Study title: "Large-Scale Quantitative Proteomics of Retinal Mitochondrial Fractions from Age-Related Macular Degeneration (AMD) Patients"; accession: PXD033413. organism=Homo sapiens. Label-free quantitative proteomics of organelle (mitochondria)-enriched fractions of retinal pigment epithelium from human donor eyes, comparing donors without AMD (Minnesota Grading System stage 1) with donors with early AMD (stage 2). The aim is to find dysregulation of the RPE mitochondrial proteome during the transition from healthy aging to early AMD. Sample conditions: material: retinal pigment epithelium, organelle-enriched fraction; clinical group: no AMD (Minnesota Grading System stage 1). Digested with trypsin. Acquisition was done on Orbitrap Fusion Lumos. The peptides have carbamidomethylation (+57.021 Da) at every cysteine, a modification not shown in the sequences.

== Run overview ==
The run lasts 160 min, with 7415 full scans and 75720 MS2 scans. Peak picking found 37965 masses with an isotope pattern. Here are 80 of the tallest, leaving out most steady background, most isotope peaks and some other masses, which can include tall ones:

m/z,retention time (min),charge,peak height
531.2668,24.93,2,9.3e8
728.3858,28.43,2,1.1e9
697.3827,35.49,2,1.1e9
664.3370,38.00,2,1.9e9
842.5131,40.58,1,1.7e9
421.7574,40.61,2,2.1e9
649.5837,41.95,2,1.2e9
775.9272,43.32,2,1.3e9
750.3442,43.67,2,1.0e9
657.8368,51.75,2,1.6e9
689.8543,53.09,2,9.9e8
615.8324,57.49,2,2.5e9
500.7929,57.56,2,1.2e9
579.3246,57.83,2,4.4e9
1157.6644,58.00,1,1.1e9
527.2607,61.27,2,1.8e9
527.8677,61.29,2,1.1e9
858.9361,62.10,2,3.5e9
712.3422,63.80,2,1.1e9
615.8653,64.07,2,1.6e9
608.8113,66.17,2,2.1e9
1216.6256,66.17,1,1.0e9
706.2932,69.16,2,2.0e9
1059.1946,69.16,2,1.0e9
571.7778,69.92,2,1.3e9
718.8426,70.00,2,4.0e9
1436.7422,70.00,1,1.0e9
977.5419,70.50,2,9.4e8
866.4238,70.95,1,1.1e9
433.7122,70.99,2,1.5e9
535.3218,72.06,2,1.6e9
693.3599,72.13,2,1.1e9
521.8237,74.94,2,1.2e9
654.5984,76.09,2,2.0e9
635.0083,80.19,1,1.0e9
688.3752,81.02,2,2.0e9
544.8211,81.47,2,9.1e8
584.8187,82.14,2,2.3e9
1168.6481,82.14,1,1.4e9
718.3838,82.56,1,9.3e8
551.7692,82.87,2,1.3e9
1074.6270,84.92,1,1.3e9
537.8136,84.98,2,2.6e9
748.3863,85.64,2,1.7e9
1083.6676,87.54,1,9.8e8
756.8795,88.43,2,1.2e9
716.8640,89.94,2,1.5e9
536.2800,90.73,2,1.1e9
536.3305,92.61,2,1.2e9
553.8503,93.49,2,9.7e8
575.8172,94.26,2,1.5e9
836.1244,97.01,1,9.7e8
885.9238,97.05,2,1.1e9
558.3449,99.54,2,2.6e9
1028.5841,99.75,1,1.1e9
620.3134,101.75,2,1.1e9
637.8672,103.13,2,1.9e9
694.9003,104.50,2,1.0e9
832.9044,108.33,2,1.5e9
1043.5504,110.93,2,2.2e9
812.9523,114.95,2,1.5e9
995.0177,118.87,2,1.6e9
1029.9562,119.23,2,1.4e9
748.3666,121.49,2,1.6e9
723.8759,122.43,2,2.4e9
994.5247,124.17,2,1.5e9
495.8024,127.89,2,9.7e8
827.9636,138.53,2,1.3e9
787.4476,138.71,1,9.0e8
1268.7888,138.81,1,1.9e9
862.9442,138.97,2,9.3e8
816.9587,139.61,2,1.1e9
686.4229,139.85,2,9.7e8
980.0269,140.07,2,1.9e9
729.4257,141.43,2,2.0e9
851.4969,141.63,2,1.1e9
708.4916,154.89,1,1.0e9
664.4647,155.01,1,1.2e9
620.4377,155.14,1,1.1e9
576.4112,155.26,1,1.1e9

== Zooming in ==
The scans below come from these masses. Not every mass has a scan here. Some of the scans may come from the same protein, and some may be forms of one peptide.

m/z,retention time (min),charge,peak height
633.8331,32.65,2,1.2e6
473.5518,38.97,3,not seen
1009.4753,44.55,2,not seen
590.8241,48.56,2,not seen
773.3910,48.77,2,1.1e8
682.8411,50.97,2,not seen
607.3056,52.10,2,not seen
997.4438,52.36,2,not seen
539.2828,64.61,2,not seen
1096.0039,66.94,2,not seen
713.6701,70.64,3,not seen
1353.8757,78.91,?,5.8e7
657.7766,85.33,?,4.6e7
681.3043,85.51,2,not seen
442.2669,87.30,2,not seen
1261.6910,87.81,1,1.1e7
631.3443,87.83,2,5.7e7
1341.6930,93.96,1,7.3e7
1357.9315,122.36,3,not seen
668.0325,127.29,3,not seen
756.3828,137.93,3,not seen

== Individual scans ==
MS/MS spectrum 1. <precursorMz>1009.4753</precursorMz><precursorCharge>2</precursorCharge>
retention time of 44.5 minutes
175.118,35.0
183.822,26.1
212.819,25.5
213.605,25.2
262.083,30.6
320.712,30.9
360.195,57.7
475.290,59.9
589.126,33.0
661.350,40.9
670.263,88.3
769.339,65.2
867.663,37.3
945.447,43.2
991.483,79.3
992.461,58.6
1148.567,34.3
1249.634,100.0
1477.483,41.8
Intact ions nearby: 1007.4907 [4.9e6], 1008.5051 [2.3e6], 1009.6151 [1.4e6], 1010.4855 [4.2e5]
Peptide matches:
1) LDGSCHVTTASLDGETNLK: very likely, 90%
From: Phospholipid-transporting ATPase IF (ATP11B, Q9Y2G3)
Peak labels:
- 475.290: y4
- 661.350: y6
- 670.263: b6
- 769.339: b7
- 1148.567: y11
- 1249.634: y12

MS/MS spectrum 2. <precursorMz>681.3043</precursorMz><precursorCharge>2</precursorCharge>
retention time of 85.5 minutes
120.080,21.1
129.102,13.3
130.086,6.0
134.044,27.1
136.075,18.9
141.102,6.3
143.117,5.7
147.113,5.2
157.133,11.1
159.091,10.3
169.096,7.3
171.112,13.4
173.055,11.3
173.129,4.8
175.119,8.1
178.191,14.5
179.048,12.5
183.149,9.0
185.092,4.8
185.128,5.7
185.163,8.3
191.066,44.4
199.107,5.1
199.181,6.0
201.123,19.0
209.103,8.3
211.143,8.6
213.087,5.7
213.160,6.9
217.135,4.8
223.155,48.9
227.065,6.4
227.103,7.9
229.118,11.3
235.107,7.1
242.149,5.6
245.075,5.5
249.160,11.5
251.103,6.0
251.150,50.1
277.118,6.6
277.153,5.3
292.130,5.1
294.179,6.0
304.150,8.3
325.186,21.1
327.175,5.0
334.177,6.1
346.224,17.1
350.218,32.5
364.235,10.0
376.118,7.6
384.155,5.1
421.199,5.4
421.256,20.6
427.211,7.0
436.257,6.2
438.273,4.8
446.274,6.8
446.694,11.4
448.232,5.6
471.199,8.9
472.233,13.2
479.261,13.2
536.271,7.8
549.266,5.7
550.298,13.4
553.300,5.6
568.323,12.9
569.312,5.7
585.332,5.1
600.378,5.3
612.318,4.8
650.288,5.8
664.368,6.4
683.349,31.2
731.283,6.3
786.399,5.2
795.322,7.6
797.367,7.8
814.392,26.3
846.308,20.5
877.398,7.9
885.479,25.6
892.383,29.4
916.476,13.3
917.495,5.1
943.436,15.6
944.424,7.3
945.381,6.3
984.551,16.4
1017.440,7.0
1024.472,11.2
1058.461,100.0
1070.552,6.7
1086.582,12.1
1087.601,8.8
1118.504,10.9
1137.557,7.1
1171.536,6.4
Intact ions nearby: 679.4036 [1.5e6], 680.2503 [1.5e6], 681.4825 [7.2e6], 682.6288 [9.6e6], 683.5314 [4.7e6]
Peptide matches:
1) IVHAFDMEDLGD: near certain, 99%
From: CDGSH iron-sulfur domain-containing protein 1 (CISD1, Q9NZ45)
Peak labels:
- 120.080: imm(F)
- 134.044: y1
- 173.055: y2-18
- 185.163: a2
- 191.066: y2
- 213.160: b2
- 304.150: y3
- 350.218: b3
- 376.118: DME internal
- 421.256: b4
- 471.199: HAFD internal
- 568.323: b5
- 683.349: b6
- 786.399: a7
- 814.392: b7
- 943.436: b8
- 1058.461: b9
- 1171.536: b10

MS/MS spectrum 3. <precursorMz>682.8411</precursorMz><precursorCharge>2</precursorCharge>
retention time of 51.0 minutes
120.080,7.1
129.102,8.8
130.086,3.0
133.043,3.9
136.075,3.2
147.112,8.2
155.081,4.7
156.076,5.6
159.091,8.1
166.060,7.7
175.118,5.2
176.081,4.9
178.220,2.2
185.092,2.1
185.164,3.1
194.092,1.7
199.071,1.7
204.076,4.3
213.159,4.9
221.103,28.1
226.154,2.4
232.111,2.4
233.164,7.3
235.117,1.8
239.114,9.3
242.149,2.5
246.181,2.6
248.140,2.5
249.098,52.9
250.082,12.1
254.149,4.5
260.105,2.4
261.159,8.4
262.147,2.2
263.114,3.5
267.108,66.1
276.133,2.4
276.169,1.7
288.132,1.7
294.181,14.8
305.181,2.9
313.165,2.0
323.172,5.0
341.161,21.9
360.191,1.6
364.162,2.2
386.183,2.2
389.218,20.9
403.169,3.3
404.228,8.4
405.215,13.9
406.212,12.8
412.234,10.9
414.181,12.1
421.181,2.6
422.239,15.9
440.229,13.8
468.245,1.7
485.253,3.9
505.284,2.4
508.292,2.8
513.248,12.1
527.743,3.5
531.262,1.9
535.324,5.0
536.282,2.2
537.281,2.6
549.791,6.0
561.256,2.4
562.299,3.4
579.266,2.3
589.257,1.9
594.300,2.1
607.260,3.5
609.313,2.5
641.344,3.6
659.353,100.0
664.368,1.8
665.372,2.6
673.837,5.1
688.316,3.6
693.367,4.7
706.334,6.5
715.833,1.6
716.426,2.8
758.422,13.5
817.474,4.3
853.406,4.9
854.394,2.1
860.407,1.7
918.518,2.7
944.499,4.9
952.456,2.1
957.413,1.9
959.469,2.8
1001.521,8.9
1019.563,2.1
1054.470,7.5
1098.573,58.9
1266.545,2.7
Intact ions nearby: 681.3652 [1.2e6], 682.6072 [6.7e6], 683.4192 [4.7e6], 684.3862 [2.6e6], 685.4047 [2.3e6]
Peptide matches:
1) EHPGWVPGVCVK: near certain, 99%
From: Retinal-specific phospholipid-transporting ATPase ABCA4 (ABCA4, P78363)
Peak labels:
- 129.102: y1-18
- 130.086: y1-17
- 133.043: imm(C(cam))
- 147.112: y1
- 155.081: PG internal
- 159.091: imm(W)
- 232.111: VC-28 internal
- 235.117: HP internal
- 239.114: a2
- 246.181: y2
- 249.098: b2-18
- 254.149: VPG internal
- 260.105: VC internal
- 267.108: b2
- 341.161: PGW internal
- 364.162: b3
- 403.169: b4-18
- 406.212: y3
- 414.181: PGVC internal
- 421.181: b4
- 440.229: PGWV internal
- 505.284: y4
- 513.248: PGVCV internal
- 537.281: PGWVP internal
- 549.791: y10^2+
- 562.299: y5
- 579.266: a5
- 589.257: b5-18
- 594.300: PGWVPG internal
- 607.260: b5
- 659.353: y6
- 673.837: parent-18^2+
- 688.316: b6-18
- 706.334: b6
- 758.422: y7
- 860.407: b8
- 944.499: y8
- 959.469: b9
- 1001.521: y9
- 1098.573: y10

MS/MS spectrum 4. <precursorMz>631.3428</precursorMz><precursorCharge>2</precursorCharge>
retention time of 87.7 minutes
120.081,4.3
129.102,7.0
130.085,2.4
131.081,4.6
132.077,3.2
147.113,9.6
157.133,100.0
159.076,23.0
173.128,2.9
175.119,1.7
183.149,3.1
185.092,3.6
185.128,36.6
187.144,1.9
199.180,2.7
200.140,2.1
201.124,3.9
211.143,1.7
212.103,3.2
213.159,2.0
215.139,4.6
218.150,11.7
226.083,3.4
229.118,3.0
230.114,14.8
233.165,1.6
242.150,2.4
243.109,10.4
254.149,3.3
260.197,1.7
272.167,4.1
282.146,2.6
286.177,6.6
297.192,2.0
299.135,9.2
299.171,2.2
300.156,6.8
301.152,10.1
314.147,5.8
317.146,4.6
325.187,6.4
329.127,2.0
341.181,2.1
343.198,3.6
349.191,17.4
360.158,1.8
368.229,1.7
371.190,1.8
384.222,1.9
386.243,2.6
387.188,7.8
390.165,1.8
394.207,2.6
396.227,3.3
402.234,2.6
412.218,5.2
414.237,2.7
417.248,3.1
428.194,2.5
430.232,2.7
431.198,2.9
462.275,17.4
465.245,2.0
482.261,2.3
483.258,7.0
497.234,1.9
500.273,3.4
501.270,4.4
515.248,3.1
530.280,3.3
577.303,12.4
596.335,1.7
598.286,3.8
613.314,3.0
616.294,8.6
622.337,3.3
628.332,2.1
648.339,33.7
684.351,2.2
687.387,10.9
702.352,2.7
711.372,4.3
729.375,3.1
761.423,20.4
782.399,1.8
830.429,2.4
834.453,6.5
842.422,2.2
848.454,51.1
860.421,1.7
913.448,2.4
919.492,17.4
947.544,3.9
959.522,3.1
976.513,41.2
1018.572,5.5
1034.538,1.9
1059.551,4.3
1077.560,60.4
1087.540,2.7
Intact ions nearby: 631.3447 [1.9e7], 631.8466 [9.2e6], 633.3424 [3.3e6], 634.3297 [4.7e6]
Peptide matches:
1) AITGASLADIMAK: near certain, 99%
From: Large ribosomal subunit protein eL24 (RPL24, P83731)
Peak labels:
- 129.102: y1-18
- 130.085: y1-17
- 131.081: TG-28 internal
- 147.113: y1
- 157.133: a2
- 159.076: TG internal
- 185.128: b2
- 187.144: IT-28 internal
- 200.140: y2-18
- 201.124: y2-17
- 212.103: TGA-18 internal
- 215.139: IT internal
- 218.150: y2
- 229.118: DI internal
- 230.114: TGA internal
- 286.177: b3
- 300.156: LAD internal
- 317.146: TGAS internal
- 325.187: b4-18
- 343.198: b4
- 349.191: y3
- 360.158: DIM internal
- 386.243: a5
- 387.188: SLAD internal
- 396.227: b5-18
- 414.237: b5
- 431.198: ADIM internal
- 462.275: y4
- 483.258: b6-18
- 501.270: b6
- 530.280: y11-18^2+
- 577.303: y5
- 596.335: b7-18
- 622.337: parent-18^2+
- 648.339: y6
- 761.423: y7
- 782.399: b9-18
- 848.454: y8
- 919.492: y9
- 976.513: y10
- 1059.551: y11-18
- 1077.560: y11

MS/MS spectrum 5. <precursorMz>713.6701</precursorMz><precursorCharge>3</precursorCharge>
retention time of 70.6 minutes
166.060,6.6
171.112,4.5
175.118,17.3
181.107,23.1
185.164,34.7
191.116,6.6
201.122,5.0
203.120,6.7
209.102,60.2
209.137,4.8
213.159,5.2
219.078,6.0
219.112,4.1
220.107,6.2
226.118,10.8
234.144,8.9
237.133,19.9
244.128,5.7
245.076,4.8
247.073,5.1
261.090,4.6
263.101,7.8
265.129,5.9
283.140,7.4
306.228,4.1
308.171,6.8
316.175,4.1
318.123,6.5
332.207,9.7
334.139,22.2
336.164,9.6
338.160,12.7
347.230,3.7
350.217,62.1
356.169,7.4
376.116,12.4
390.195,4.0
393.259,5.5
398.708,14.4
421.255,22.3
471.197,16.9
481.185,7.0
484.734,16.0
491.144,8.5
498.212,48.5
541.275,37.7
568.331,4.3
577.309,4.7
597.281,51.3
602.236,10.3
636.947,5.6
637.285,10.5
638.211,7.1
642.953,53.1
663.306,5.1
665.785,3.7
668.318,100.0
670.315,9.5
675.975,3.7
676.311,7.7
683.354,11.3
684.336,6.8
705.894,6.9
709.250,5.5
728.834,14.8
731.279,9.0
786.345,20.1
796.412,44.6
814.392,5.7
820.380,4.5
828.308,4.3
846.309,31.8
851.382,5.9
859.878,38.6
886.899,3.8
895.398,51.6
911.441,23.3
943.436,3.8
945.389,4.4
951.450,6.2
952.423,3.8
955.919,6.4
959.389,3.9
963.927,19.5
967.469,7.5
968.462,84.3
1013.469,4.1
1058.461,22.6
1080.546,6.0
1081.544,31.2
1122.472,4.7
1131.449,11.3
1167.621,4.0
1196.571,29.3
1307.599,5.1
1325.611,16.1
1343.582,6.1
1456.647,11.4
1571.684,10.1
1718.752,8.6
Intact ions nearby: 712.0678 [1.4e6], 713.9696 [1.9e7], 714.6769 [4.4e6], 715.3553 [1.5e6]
Against scan 2, this peptide measures about 777.39 Da heavier. Recurring here: that scan's b2, b3, b4, b6, b7, b8 and b9. Shifted by that mass: that scan's y1 to 911.441 (y7 here), y2 to 968.462 (y8 here), y3 to 1081.544 (y9 here).
Peptide matches:
1) IVHAFDMEDLGDKAVYCR: near certain, 99%
From: CDGSH iron-sulfur domain-containing protein 1 (CISD1, Q9NZ45)
Peak labels:
- 171.112: LG internal
- 175.118: y1
- 181.107: HA-28 internal
- 185.164: a2
- 191.116: AF-28 internal
- 209.102: HA internal
- 209.137: VH-28 internal
- 213.159: b2
- 219.078: DM-28 internal
- 219.112: AF internal
- 237.133: VH internal
- 244.128: DK internal
- 245.076: ED internal
- 247.073: DM internal
- 261.090: ME internal
- 263.101: FD internal
- 308.171: VHA internal
- 318.123: y2-17
- 332.207: b3-18
- 334.139: AFD internal
- 350.217: b3
- 356.169: HAF internal
- 376.116: DME internal
- 390.195: y6-17^2+
- 393.259: a4
- 398.708: y6^2+
- 421.255: b4
- 471.197: HAFD internal
- 481.185: y3-17
- 484.734: y8^2+
- 491.144: DMED internal
- 498.212: y3
- 541.275: y9^2+
- 597.281: y4
- 642.953: y16^3+
- 663.306: y11^2+
- 668.318: y5
- 675.975: y17^3+
- 676.311: y17^3+ 13C
- 683.354: b6
- 728.834: y12^2+
- 786.345: y13^2+
- 796.412: y6
- 814.392: b7
- 859.878: y14^2+
- 895.398: y15^2+
- 911.441: y7
- 943.436: b8
- 963.927: y16^2+
- 968.462: y8
- 1013.469: y17^2+
- 1058.461: b9
- 1081.544: y9
- 1196.571: y10
- 1307.599: y11-18
- 1325.611: y11
- 1343.582: b12
- 1456.647: y12
- 1571.684: y13
- 1718.752: y14

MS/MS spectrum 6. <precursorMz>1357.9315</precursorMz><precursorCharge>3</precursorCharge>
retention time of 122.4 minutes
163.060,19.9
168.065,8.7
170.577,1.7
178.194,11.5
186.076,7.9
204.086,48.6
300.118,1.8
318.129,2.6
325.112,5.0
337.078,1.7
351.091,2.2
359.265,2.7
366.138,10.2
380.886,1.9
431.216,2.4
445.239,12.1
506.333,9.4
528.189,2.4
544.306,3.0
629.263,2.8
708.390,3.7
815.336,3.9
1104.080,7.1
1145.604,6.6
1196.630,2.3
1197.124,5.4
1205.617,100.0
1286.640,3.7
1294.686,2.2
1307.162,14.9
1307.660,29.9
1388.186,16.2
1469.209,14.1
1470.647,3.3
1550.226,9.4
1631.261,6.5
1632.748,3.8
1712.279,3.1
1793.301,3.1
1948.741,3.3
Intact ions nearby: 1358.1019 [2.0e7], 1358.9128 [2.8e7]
Peptide matches:
1) STEILQDLTDRN(HexNAc2Hex9)ISDFLVK: very likely, 90%
From: Retinal-specific phospholipid-transporting ATPase ABCA4 (ABCA4, P78363)
Peak labels:
- 168.065: HexNAc-2H2O oxonium
- 186.076: HexNAc-H2O oxonium
- 204.086: HexNAc oxonium
- 300.118: b3-18
- 318.129: b3
- 359.265: y3
- 366.138: HexHexNAc oxonium
- 431.216: b4
- 506.333: y4
- 528.189: Hex2HexNAc oxonium
- 708.390: y6
- 1104.080: Y0^2+
- 1205.617: Y1^2+
- 1307.162: Y2^2+
- 1307.660: Y2^2+ 13C
- 1388.186: Y3^2+
- 1469.209: Y4^2+
- 1550.226: Y5^2+

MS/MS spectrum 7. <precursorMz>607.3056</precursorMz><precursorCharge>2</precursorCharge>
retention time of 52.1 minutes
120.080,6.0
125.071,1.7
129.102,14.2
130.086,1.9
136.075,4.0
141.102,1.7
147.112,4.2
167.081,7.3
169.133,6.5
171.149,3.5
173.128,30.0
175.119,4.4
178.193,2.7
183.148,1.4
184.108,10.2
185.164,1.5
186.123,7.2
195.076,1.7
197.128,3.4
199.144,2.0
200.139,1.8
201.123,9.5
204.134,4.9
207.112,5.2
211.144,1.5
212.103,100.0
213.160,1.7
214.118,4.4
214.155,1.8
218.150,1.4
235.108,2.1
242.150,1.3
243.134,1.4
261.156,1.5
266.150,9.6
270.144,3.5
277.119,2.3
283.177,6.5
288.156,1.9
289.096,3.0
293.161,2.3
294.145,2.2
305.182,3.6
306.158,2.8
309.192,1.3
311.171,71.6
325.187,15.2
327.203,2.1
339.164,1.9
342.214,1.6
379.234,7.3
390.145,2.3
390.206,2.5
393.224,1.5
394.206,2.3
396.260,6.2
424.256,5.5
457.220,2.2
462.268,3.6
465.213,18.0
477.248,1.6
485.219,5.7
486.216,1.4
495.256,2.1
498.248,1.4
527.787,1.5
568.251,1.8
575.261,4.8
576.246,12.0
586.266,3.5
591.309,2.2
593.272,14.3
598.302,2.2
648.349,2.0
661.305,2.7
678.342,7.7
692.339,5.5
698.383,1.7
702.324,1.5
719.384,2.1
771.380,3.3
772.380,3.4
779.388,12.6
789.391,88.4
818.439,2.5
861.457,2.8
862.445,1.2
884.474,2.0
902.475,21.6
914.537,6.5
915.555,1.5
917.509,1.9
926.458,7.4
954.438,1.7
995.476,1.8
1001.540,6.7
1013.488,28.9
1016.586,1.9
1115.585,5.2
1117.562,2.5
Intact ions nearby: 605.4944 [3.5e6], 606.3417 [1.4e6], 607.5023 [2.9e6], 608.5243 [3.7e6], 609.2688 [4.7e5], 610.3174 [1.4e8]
Peptide matches:
1) SISFTSESISR: near certain, 99%
From: Protein Aster-C (GRAMD1C, Q8IYS0)
Peak labels:
- 120.080: imm(F)
- 173.128: a2
- 175.119: y1
- 201.123: b2
- 270.144: b3-18
- 288.156: b3
- 462.268: y4
- 498.248: y9-18^2+
- 591.309: y5
- 598.302: parent-18^2+
- 678.342: y6
- 779.388: y7
- 926.458: y8
- 995.476: y9-18
- 1013.488: y9

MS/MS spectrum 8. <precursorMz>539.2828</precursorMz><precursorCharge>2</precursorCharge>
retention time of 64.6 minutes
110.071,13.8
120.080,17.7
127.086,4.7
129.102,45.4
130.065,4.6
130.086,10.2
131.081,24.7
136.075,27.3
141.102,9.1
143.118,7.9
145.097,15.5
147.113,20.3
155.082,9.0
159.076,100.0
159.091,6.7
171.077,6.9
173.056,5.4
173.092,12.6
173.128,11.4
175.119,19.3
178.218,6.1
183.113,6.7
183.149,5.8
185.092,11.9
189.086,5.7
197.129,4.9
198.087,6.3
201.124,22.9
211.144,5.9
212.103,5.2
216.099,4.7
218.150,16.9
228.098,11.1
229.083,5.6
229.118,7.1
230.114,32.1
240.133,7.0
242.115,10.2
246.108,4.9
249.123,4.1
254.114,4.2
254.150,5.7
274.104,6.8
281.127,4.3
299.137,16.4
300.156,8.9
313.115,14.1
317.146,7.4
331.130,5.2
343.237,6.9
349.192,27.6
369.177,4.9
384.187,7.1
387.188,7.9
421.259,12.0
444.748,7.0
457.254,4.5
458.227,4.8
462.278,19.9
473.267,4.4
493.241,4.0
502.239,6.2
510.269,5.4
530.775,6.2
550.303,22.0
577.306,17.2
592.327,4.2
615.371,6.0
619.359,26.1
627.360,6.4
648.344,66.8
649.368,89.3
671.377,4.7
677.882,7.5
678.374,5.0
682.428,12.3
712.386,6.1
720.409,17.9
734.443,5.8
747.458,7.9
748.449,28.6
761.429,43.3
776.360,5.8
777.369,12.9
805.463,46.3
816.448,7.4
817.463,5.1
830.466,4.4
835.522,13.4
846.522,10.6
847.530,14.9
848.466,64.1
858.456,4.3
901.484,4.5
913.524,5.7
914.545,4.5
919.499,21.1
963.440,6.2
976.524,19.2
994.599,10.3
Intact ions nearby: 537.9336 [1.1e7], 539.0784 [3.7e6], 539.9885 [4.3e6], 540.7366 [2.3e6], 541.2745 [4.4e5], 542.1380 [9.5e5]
Relative to scan 4, the neutral mass is about 184.12 Da lighter. The peaks in common include scan 4's y3, y4, y5, y6, y7, y8, y9 and y10. Shifted by that mass: that scan's b4 to 159.076 (b2 here), b5 to 230.114 (b3 here), b6 to 317.146 (b4 here).
Peptide matches:
1) TGASLADIMAK: near certain, 99%
From: Large ribosomal subunit protein eL24 (RPL24, P83731)
Peak labels:
- 129.102: y1-18
- 130.086: y1-17
- 131.081: a2
- 147.113: y1
- 159.076: b2
- 198.087: GAS-18 internal
- 201.124: y2-17
- 212.103: b3-18
- 216.099: GAS internal
- 218.150: y2
- 230.114: b3
- 299.137: b4-18
- 300.156: LAD internal
- 317.146: b4
- 349.192: y3
- 387.188: SLAD internal
- 462.278: y4
- 530.775: parent-17^2+
- 577.306: y5
- 648.344: y6
- 761.429: y7
- 830.466: y8-18
- 848.466: y8
- 901.484: y9-18
- 919.499: y9
- 976.524: y10

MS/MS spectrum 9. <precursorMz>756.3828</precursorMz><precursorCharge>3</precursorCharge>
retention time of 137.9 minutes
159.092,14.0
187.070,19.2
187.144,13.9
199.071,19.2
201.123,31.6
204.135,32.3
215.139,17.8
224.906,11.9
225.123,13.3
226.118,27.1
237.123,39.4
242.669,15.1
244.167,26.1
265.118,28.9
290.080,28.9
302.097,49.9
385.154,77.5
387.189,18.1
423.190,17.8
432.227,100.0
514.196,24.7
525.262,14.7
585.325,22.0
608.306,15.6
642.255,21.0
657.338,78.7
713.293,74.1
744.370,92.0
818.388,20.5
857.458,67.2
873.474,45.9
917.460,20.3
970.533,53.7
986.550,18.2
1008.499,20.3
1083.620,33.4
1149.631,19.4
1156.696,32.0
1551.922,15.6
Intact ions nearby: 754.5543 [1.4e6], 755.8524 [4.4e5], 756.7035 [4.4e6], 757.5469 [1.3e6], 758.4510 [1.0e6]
Peptide matches:
1) (pyro)-QLCEQAPSTSVLLLSPQPMGK: near certain, 99%
From: Alanine--tRNA ligase, mitochondrial (AARS2, Q5JTZ9)
Peak labels:
- 201.123: LS internal
- 204.135: y2
- 225.123: b2
- 226.118: PQ internal
- 290.080: CE internal
- 385.154: b3
- 432.227: y4
- 514.196: b4
- 585.325: PSTSVL internal
- 642.255: b5
- 657.338: y6
- 713.293: b6
- 744.370: y7
- 857.458: y8
- 970.533: y9
- 1083.620: y10

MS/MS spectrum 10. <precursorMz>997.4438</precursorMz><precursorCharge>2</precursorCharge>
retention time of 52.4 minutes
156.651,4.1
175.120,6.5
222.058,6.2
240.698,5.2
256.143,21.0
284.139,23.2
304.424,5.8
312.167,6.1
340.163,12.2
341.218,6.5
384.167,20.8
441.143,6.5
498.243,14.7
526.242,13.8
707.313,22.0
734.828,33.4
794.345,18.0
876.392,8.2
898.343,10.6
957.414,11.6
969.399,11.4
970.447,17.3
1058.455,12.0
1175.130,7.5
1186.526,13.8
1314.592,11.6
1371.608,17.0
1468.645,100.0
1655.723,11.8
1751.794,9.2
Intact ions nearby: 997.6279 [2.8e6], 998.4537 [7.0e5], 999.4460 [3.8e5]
Peptide matches:
1) GGGAPWPGGAQTYSPSSTCR: near certain, 99%
From: Protein MTSS 2 (MTSS2, Q765P7)
Peak labels:
- 175.120: y1
- 256.143: PW-28 internal
- 284.139: PW internal
- 312.167: a5
- 340.163: b5
- 526.242: b6
- 707.313: y6
- 734.828: y14^2+
- 794.345: y7
- 876.392: y16^2+
- 957.414: y8
- 1058.455: y9
- 1186.526: y10
- 1314.592: y12
- 1371.608: y13
- 1468.645: y14
- 1751.794: y16

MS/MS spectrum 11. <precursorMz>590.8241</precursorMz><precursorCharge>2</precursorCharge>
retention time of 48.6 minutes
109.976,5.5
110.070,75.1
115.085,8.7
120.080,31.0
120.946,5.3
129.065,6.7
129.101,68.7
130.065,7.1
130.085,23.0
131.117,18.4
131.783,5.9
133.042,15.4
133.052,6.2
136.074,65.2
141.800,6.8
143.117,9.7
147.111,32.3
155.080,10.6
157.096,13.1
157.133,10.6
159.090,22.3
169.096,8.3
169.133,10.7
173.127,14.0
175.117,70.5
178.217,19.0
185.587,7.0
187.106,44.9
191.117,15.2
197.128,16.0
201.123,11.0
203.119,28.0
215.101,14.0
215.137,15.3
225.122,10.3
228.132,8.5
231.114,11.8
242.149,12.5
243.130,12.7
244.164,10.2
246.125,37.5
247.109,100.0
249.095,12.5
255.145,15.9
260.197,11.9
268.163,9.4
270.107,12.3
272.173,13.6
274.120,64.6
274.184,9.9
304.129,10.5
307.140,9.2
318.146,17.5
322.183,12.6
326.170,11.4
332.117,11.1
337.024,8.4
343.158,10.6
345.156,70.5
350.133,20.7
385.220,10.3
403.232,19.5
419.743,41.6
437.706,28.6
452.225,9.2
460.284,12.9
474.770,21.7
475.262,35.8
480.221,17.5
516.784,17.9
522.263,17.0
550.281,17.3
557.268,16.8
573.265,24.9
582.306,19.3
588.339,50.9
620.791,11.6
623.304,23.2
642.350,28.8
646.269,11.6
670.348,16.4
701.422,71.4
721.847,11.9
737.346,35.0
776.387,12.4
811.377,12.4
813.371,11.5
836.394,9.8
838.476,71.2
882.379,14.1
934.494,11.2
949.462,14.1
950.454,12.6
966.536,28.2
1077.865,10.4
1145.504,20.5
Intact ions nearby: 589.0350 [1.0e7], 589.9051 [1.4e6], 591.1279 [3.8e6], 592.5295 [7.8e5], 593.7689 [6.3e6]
Peptide matches:
1) DVQHLQTALR: near certain, 99%
From: Golgi SNAP receptor complex member 2 (GOSR2, O14653)
Peak labels:
- 110.070: imm(H)
- 175.117: y1
- 187.106: a2
- 215.101: b2
- 343.158: b3
- 419.743: y7^2+
- 460.284: y4
- 474.770: y8-18^2+
- 475.262: y8-17^2+
- 480.221: b4
- 582.306: parent-17^2+
- 588.339: y5
- 701.422: y6
- 838.476: y7
- 966.536: y8

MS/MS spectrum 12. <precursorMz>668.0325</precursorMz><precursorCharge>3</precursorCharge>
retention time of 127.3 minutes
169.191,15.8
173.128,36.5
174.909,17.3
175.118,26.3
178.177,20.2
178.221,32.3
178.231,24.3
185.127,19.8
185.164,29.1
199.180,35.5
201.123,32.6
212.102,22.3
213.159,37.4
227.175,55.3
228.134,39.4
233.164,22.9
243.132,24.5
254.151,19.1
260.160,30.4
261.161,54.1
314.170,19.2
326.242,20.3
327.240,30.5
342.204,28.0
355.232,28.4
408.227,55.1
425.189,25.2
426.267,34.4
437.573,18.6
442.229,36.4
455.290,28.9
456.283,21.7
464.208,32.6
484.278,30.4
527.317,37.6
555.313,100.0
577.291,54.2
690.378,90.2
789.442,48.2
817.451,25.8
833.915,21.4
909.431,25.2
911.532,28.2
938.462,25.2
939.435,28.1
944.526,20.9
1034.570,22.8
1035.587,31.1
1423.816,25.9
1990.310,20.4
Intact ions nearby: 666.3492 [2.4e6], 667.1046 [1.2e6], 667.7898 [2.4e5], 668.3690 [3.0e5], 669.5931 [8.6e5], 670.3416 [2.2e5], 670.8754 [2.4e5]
Peptide matches:
1) IAKDEIFPADLVLLSSDR: very likely, 90%
From: Phospholipid-transporting ATPase IF (ATP11B, Q9Y2G3)
Peak labels:
- 175.118: y1
- 185.127: b2
- 464.208: y4
- 577.291: y5
- 690.378: y6
- 789.442: y7
- 817.451: b7

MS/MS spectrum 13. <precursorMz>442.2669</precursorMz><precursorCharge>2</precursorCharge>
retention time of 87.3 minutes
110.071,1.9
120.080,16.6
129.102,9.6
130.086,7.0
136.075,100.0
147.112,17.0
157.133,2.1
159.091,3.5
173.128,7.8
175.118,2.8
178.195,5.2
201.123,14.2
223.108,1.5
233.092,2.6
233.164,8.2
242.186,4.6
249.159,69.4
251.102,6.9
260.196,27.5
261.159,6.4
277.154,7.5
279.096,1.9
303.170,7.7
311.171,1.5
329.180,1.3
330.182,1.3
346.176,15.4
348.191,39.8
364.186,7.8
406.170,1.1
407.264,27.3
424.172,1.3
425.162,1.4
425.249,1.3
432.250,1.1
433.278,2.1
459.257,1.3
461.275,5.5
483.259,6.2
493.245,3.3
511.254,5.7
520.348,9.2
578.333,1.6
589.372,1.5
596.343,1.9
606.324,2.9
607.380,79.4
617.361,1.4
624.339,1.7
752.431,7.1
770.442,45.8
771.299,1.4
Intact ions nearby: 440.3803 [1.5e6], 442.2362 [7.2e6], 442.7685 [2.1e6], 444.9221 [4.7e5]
Peptide matches:
1) LYSLFLK: near certain, 98%
From: Succinate--CoA ligase [ADP-forming] subunit beta, mitochondrial (SUCLA2, Q9P2R7) (or a close relative)
Peak labels:
- 120.080: imm(F)
- 129.102: y1-18
- 130.086: y1-17
- 136.075: imm(Y)
- 147.112: y1
- 173.128: SL-28 internal
- 201.123: SL internal
- 223.108: YS-28 internal
- 233.092: YS-18 internal
- 233.164: LF-28 internal
- 242.186: y2-18
- 249.159: a2
- 251.102: YS internal
- 260.196: y2
- 261.159: LF internal
- 277.154: b2
- 330.182: SLF-18 internal
- 346.176: b3-18
- 348.191: SLF internal
- 364.186: b3
- 407.264: y3
- 459.257: b4-18
- 461.275: SLFL internal
- 511.254: YSLF internal
- 520.348: y4
- 589.372: y5-18
- 596.343: a5
- 606.324: b5-18
- 607.380: y5
- 624.339: b5
- 752.431: y6-18
- 770.442: y6

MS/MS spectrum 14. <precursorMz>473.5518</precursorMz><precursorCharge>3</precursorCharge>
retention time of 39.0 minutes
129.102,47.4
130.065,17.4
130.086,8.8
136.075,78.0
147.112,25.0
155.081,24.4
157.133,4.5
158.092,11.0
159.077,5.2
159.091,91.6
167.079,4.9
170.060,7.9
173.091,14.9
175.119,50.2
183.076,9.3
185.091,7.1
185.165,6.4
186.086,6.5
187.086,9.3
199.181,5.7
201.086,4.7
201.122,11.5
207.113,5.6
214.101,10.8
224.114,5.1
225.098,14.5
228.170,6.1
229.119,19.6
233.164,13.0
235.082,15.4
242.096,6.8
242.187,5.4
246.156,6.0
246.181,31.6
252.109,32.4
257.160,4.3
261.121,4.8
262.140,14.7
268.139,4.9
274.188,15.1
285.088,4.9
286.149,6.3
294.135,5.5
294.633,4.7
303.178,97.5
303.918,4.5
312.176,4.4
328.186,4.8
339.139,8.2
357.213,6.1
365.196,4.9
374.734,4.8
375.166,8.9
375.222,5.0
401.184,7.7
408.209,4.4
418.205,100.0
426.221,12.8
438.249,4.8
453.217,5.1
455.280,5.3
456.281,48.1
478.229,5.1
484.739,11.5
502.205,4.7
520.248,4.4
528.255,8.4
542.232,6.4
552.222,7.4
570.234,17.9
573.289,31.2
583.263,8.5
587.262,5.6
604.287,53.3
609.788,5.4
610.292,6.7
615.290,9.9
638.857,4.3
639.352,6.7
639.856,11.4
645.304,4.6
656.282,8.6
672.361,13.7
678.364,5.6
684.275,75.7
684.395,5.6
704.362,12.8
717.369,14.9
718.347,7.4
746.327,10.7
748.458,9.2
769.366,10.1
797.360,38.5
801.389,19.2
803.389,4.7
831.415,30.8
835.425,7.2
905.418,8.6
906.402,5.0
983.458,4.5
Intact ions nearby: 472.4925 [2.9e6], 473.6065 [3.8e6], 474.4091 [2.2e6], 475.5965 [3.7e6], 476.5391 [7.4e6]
Peptide matches:
1) EAYSHNLWDGAR: near certain, 99%
From: DGAT1/2-independent enzyme synthesizing storage lipids (TMEM68, Q96MH6)
Peak labels:
- 136.075: imm(Y)
- 158.092: y1-17
- 159.091: imm(W)
- 173.091: a2
- 175.119: y1
- 183.076: b2-18
- 201.086: b2
- 225.098: SH internal
- 246.156: y2
- 286.149: y3-17
- 294.135: y5-17^2+
- 303.178: y3
- 339.139: SHN internal
- 365.196: HNL internal
- 401.184: y4-17
- 418.205: y4
- 484.739: y8^2+
- 502.205: YSHN internal
- 528.255: y9^2+
- 570.234: b5-18
- 604.287: y5
- 609.788: y10^2+
- 610.292: y10^2+ 13C
- 645.304: y11^2+
- 684.275: b6-18
- 717.369: y6
- 797.360: b7-18
- 831.415: y7
Likely also present: NHPSFYVFNHR, charge 3, m/z 473.23; its peaks: b2 252.109, y2 312.176, y3 426.221, y4 573.289, b5 583.263, y5 672.361, b6 746.327, y6 835.425

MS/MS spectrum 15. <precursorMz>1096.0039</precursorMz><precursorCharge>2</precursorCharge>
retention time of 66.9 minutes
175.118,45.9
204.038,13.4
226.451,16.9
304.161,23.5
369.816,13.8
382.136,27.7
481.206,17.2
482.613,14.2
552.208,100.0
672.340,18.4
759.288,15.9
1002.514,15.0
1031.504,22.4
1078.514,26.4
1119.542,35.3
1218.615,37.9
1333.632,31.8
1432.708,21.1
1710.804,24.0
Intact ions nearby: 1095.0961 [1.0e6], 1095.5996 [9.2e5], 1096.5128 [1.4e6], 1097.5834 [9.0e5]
Peptide matches:
1) N(deam)EHVDYVDVGGAYVGPTQNR: very likely, 85%
2) other: long shot, 15%
From: Amine oxidase [flavin-containing] A (MAOA, P21397)
Peak labels:
- 175.118: y1
- 382.136: b3
- 481.206: b4
- 672.340: y6
- 759.288: b6
- 1119.542: y11
- 1218.615: y12
- 1333.632: y13
- 1432.708: y14
- 1710.804: y16

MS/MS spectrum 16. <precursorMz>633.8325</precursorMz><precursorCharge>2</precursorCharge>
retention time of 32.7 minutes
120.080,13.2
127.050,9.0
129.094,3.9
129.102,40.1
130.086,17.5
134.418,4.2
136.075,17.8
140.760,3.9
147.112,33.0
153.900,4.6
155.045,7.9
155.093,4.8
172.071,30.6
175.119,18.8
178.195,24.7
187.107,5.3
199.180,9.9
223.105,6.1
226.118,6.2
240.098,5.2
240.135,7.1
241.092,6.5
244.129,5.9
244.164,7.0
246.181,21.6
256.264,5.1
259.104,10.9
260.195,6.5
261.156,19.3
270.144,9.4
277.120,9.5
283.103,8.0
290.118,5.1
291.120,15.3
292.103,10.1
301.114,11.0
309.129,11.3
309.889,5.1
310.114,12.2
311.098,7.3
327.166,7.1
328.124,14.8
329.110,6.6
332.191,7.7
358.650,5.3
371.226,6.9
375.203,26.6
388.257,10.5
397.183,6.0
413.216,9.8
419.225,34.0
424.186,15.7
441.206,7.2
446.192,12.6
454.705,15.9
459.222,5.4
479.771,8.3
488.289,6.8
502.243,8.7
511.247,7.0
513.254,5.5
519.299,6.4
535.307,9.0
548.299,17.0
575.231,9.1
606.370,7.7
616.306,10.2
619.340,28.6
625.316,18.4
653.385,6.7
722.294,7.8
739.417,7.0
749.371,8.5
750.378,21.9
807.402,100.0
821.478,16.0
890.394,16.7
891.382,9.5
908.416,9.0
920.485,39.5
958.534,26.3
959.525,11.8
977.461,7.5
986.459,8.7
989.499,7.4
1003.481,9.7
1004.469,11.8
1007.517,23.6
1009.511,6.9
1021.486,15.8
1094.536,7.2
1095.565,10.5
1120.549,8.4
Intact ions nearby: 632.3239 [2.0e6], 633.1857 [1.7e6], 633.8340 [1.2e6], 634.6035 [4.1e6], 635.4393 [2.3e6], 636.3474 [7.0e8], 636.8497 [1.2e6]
Peptide matches:
1) GNHHEFVSLVK: near certain, 99%
From: Vacuolar protein sorting-associated protein 26B (VPS26B, Q4G0F5)
Peak labels:
- 120.080: imm(F)
- 129.102: y1-18
- 130.086: y1-17
- 147.112: y1
- 155.045: b2-17
- 172.071: b2
- 246.181: y2
- 291.120: b3-18
- 292.103: b3-17
- 309.129: b3
- 446.192: b4
- 454.705: b8^2+
- 479.771: y8^2+
- 502.243: b9-18^2+
- 511.247: b9^2+
- 548.299: y9^2+
- 575.231: b5
- 625.316: parent-17^2+
- 722.294: b6
- 821.478: y7
- 890.394: b8-18
- 891.382: b8-17
- 958.534: y8
- 1003.481: b9-18
- 1004.469: b9-17
- 1021.486: b9
- 1120.549: b10
Likely also present: GNSSLGMTVSANK, charge 2, m/z 633.31; its peaks: b3 259.104, y2 261.156, y3 332.191, y4 419.225, b5 459.222, y6 619.340, y7 750.378, y8 807.402, y9 920.485, y10 1007.517

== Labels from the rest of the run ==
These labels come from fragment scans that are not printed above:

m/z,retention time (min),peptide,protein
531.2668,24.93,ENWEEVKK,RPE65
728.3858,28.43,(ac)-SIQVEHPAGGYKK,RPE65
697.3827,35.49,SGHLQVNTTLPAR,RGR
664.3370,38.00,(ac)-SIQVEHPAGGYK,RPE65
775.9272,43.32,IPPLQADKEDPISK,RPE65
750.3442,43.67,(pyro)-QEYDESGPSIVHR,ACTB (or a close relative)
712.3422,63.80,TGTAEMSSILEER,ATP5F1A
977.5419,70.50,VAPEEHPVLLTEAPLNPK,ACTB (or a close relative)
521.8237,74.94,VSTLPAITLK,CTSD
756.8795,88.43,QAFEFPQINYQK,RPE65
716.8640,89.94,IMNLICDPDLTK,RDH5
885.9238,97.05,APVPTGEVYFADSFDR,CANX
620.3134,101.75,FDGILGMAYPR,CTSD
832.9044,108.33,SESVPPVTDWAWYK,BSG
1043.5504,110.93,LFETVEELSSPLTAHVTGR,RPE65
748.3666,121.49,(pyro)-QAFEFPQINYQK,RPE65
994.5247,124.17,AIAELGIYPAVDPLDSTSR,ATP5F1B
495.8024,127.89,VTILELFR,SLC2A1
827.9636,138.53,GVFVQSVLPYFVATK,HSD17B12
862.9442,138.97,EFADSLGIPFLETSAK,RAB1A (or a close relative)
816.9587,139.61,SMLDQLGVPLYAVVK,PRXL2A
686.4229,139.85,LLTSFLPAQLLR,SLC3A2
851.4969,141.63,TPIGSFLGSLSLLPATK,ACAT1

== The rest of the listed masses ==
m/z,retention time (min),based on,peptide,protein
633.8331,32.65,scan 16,GNHHEFVSLVK,VPS26B
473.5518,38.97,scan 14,EAYSHNLWDGAR,TMEM68
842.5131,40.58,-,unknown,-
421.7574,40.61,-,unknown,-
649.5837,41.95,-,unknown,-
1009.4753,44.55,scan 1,LDGSCHVTTASLDGETNLK,ATP11B
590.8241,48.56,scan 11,DVQHLQTALR,GOSR2
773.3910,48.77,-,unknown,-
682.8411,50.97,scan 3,EHPGWVPGVCVK,ABCA4
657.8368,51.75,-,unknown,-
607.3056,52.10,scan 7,SISFTSESISR,GRAMD1C
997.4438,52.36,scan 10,GGGAPWPGGAQTYSPSSTCR,MTSS2
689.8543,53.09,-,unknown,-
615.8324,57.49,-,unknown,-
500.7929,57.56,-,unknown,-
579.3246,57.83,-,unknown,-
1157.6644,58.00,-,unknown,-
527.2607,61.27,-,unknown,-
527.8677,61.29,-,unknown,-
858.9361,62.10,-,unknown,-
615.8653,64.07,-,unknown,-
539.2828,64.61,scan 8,TGASLADIMAK,RPL24
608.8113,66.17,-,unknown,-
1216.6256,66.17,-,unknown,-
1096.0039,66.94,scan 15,N(deam)EHVDYVDVGGAYVGPTQNR,MAOA
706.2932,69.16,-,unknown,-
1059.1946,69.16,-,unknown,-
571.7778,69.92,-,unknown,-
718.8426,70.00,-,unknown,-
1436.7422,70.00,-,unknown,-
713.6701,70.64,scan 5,IVHAFDMEDLGDKAVYCR,CISD1
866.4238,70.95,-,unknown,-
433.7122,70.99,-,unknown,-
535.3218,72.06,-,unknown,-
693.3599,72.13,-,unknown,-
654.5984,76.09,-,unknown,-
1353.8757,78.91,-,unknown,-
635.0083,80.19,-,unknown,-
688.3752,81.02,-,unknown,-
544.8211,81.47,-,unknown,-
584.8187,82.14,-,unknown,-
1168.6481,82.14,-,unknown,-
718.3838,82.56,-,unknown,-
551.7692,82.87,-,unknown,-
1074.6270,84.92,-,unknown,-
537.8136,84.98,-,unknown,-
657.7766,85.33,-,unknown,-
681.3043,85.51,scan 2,IVHAFDMEDLGD,CISD1
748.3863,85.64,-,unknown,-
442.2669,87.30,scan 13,LYSLFLK,SUCLA2 (or a close relative)
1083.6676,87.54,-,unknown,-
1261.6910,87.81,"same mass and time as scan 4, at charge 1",AITGASLADIMAK,RPL24
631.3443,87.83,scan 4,AITGASLADIMAK,RPL24
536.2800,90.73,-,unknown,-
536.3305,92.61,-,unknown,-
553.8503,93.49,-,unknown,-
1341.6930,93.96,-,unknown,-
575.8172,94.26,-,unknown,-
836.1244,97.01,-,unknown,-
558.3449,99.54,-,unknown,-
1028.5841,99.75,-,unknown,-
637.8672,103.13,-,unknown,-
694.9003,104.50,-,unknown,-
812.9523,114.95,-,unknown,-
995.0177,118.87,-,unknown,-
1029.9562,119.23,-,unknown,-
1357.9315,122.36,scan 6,STEILQDLTDRN(HexNAc2Hex9)ISDFLVK,ABCA4
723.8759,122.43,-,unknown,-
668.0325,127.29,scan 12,IAKDEIFPADLVLLSSDR,ATP11B
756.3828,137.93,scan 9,(pyro)-QLCEQAPSTSVLLLSPQPMGK,AARS2
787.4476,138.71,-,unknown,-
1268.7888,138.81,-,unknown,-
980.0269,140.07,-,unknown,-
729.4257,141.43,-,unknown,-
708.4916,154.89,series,"probably an ethoxylated polymer, one of a series 44.026 Da apart in neutral mass",-
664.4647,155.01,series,"probably an ethoxylated polymer, one of a series 44.026 Da apart in neutral mass",-
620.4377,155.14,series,"probably an ethoxylated polymer, one of a series 44.026 Da apart in neutral mass",-
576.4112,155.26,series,"probably an ethoxylated polymer, one of a series 44.026 Da apart in neutral mass",-

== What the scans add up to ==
- Scans 1 and 12: 2 peptides of Phospholipid-transporting ATPase IF (ATP11B, Q9Y2G3). These scans cover residues 148-184 of its 1177 residues.
- Scans 2 and 5: 2 peptides of CDGSH iron-sulfur domain-containing protein 1 (CISD1, Q9NZ45). These scans cover residues 56-73 of its 108 residues.
- Scans 3 and 6: 2 peptides of Retinal-specific phospholipid-transporting ATPase ABCA4 (ABCA4, P78363). These scans cover residues 921-932 and 1518-1536 of its 2273 residues.
- Scans 4 and 8: 2 peptides of Large ribosomal subunit protein eL24 (RPL24, P83731). These scans cover residues 81-93 of its 157 residues.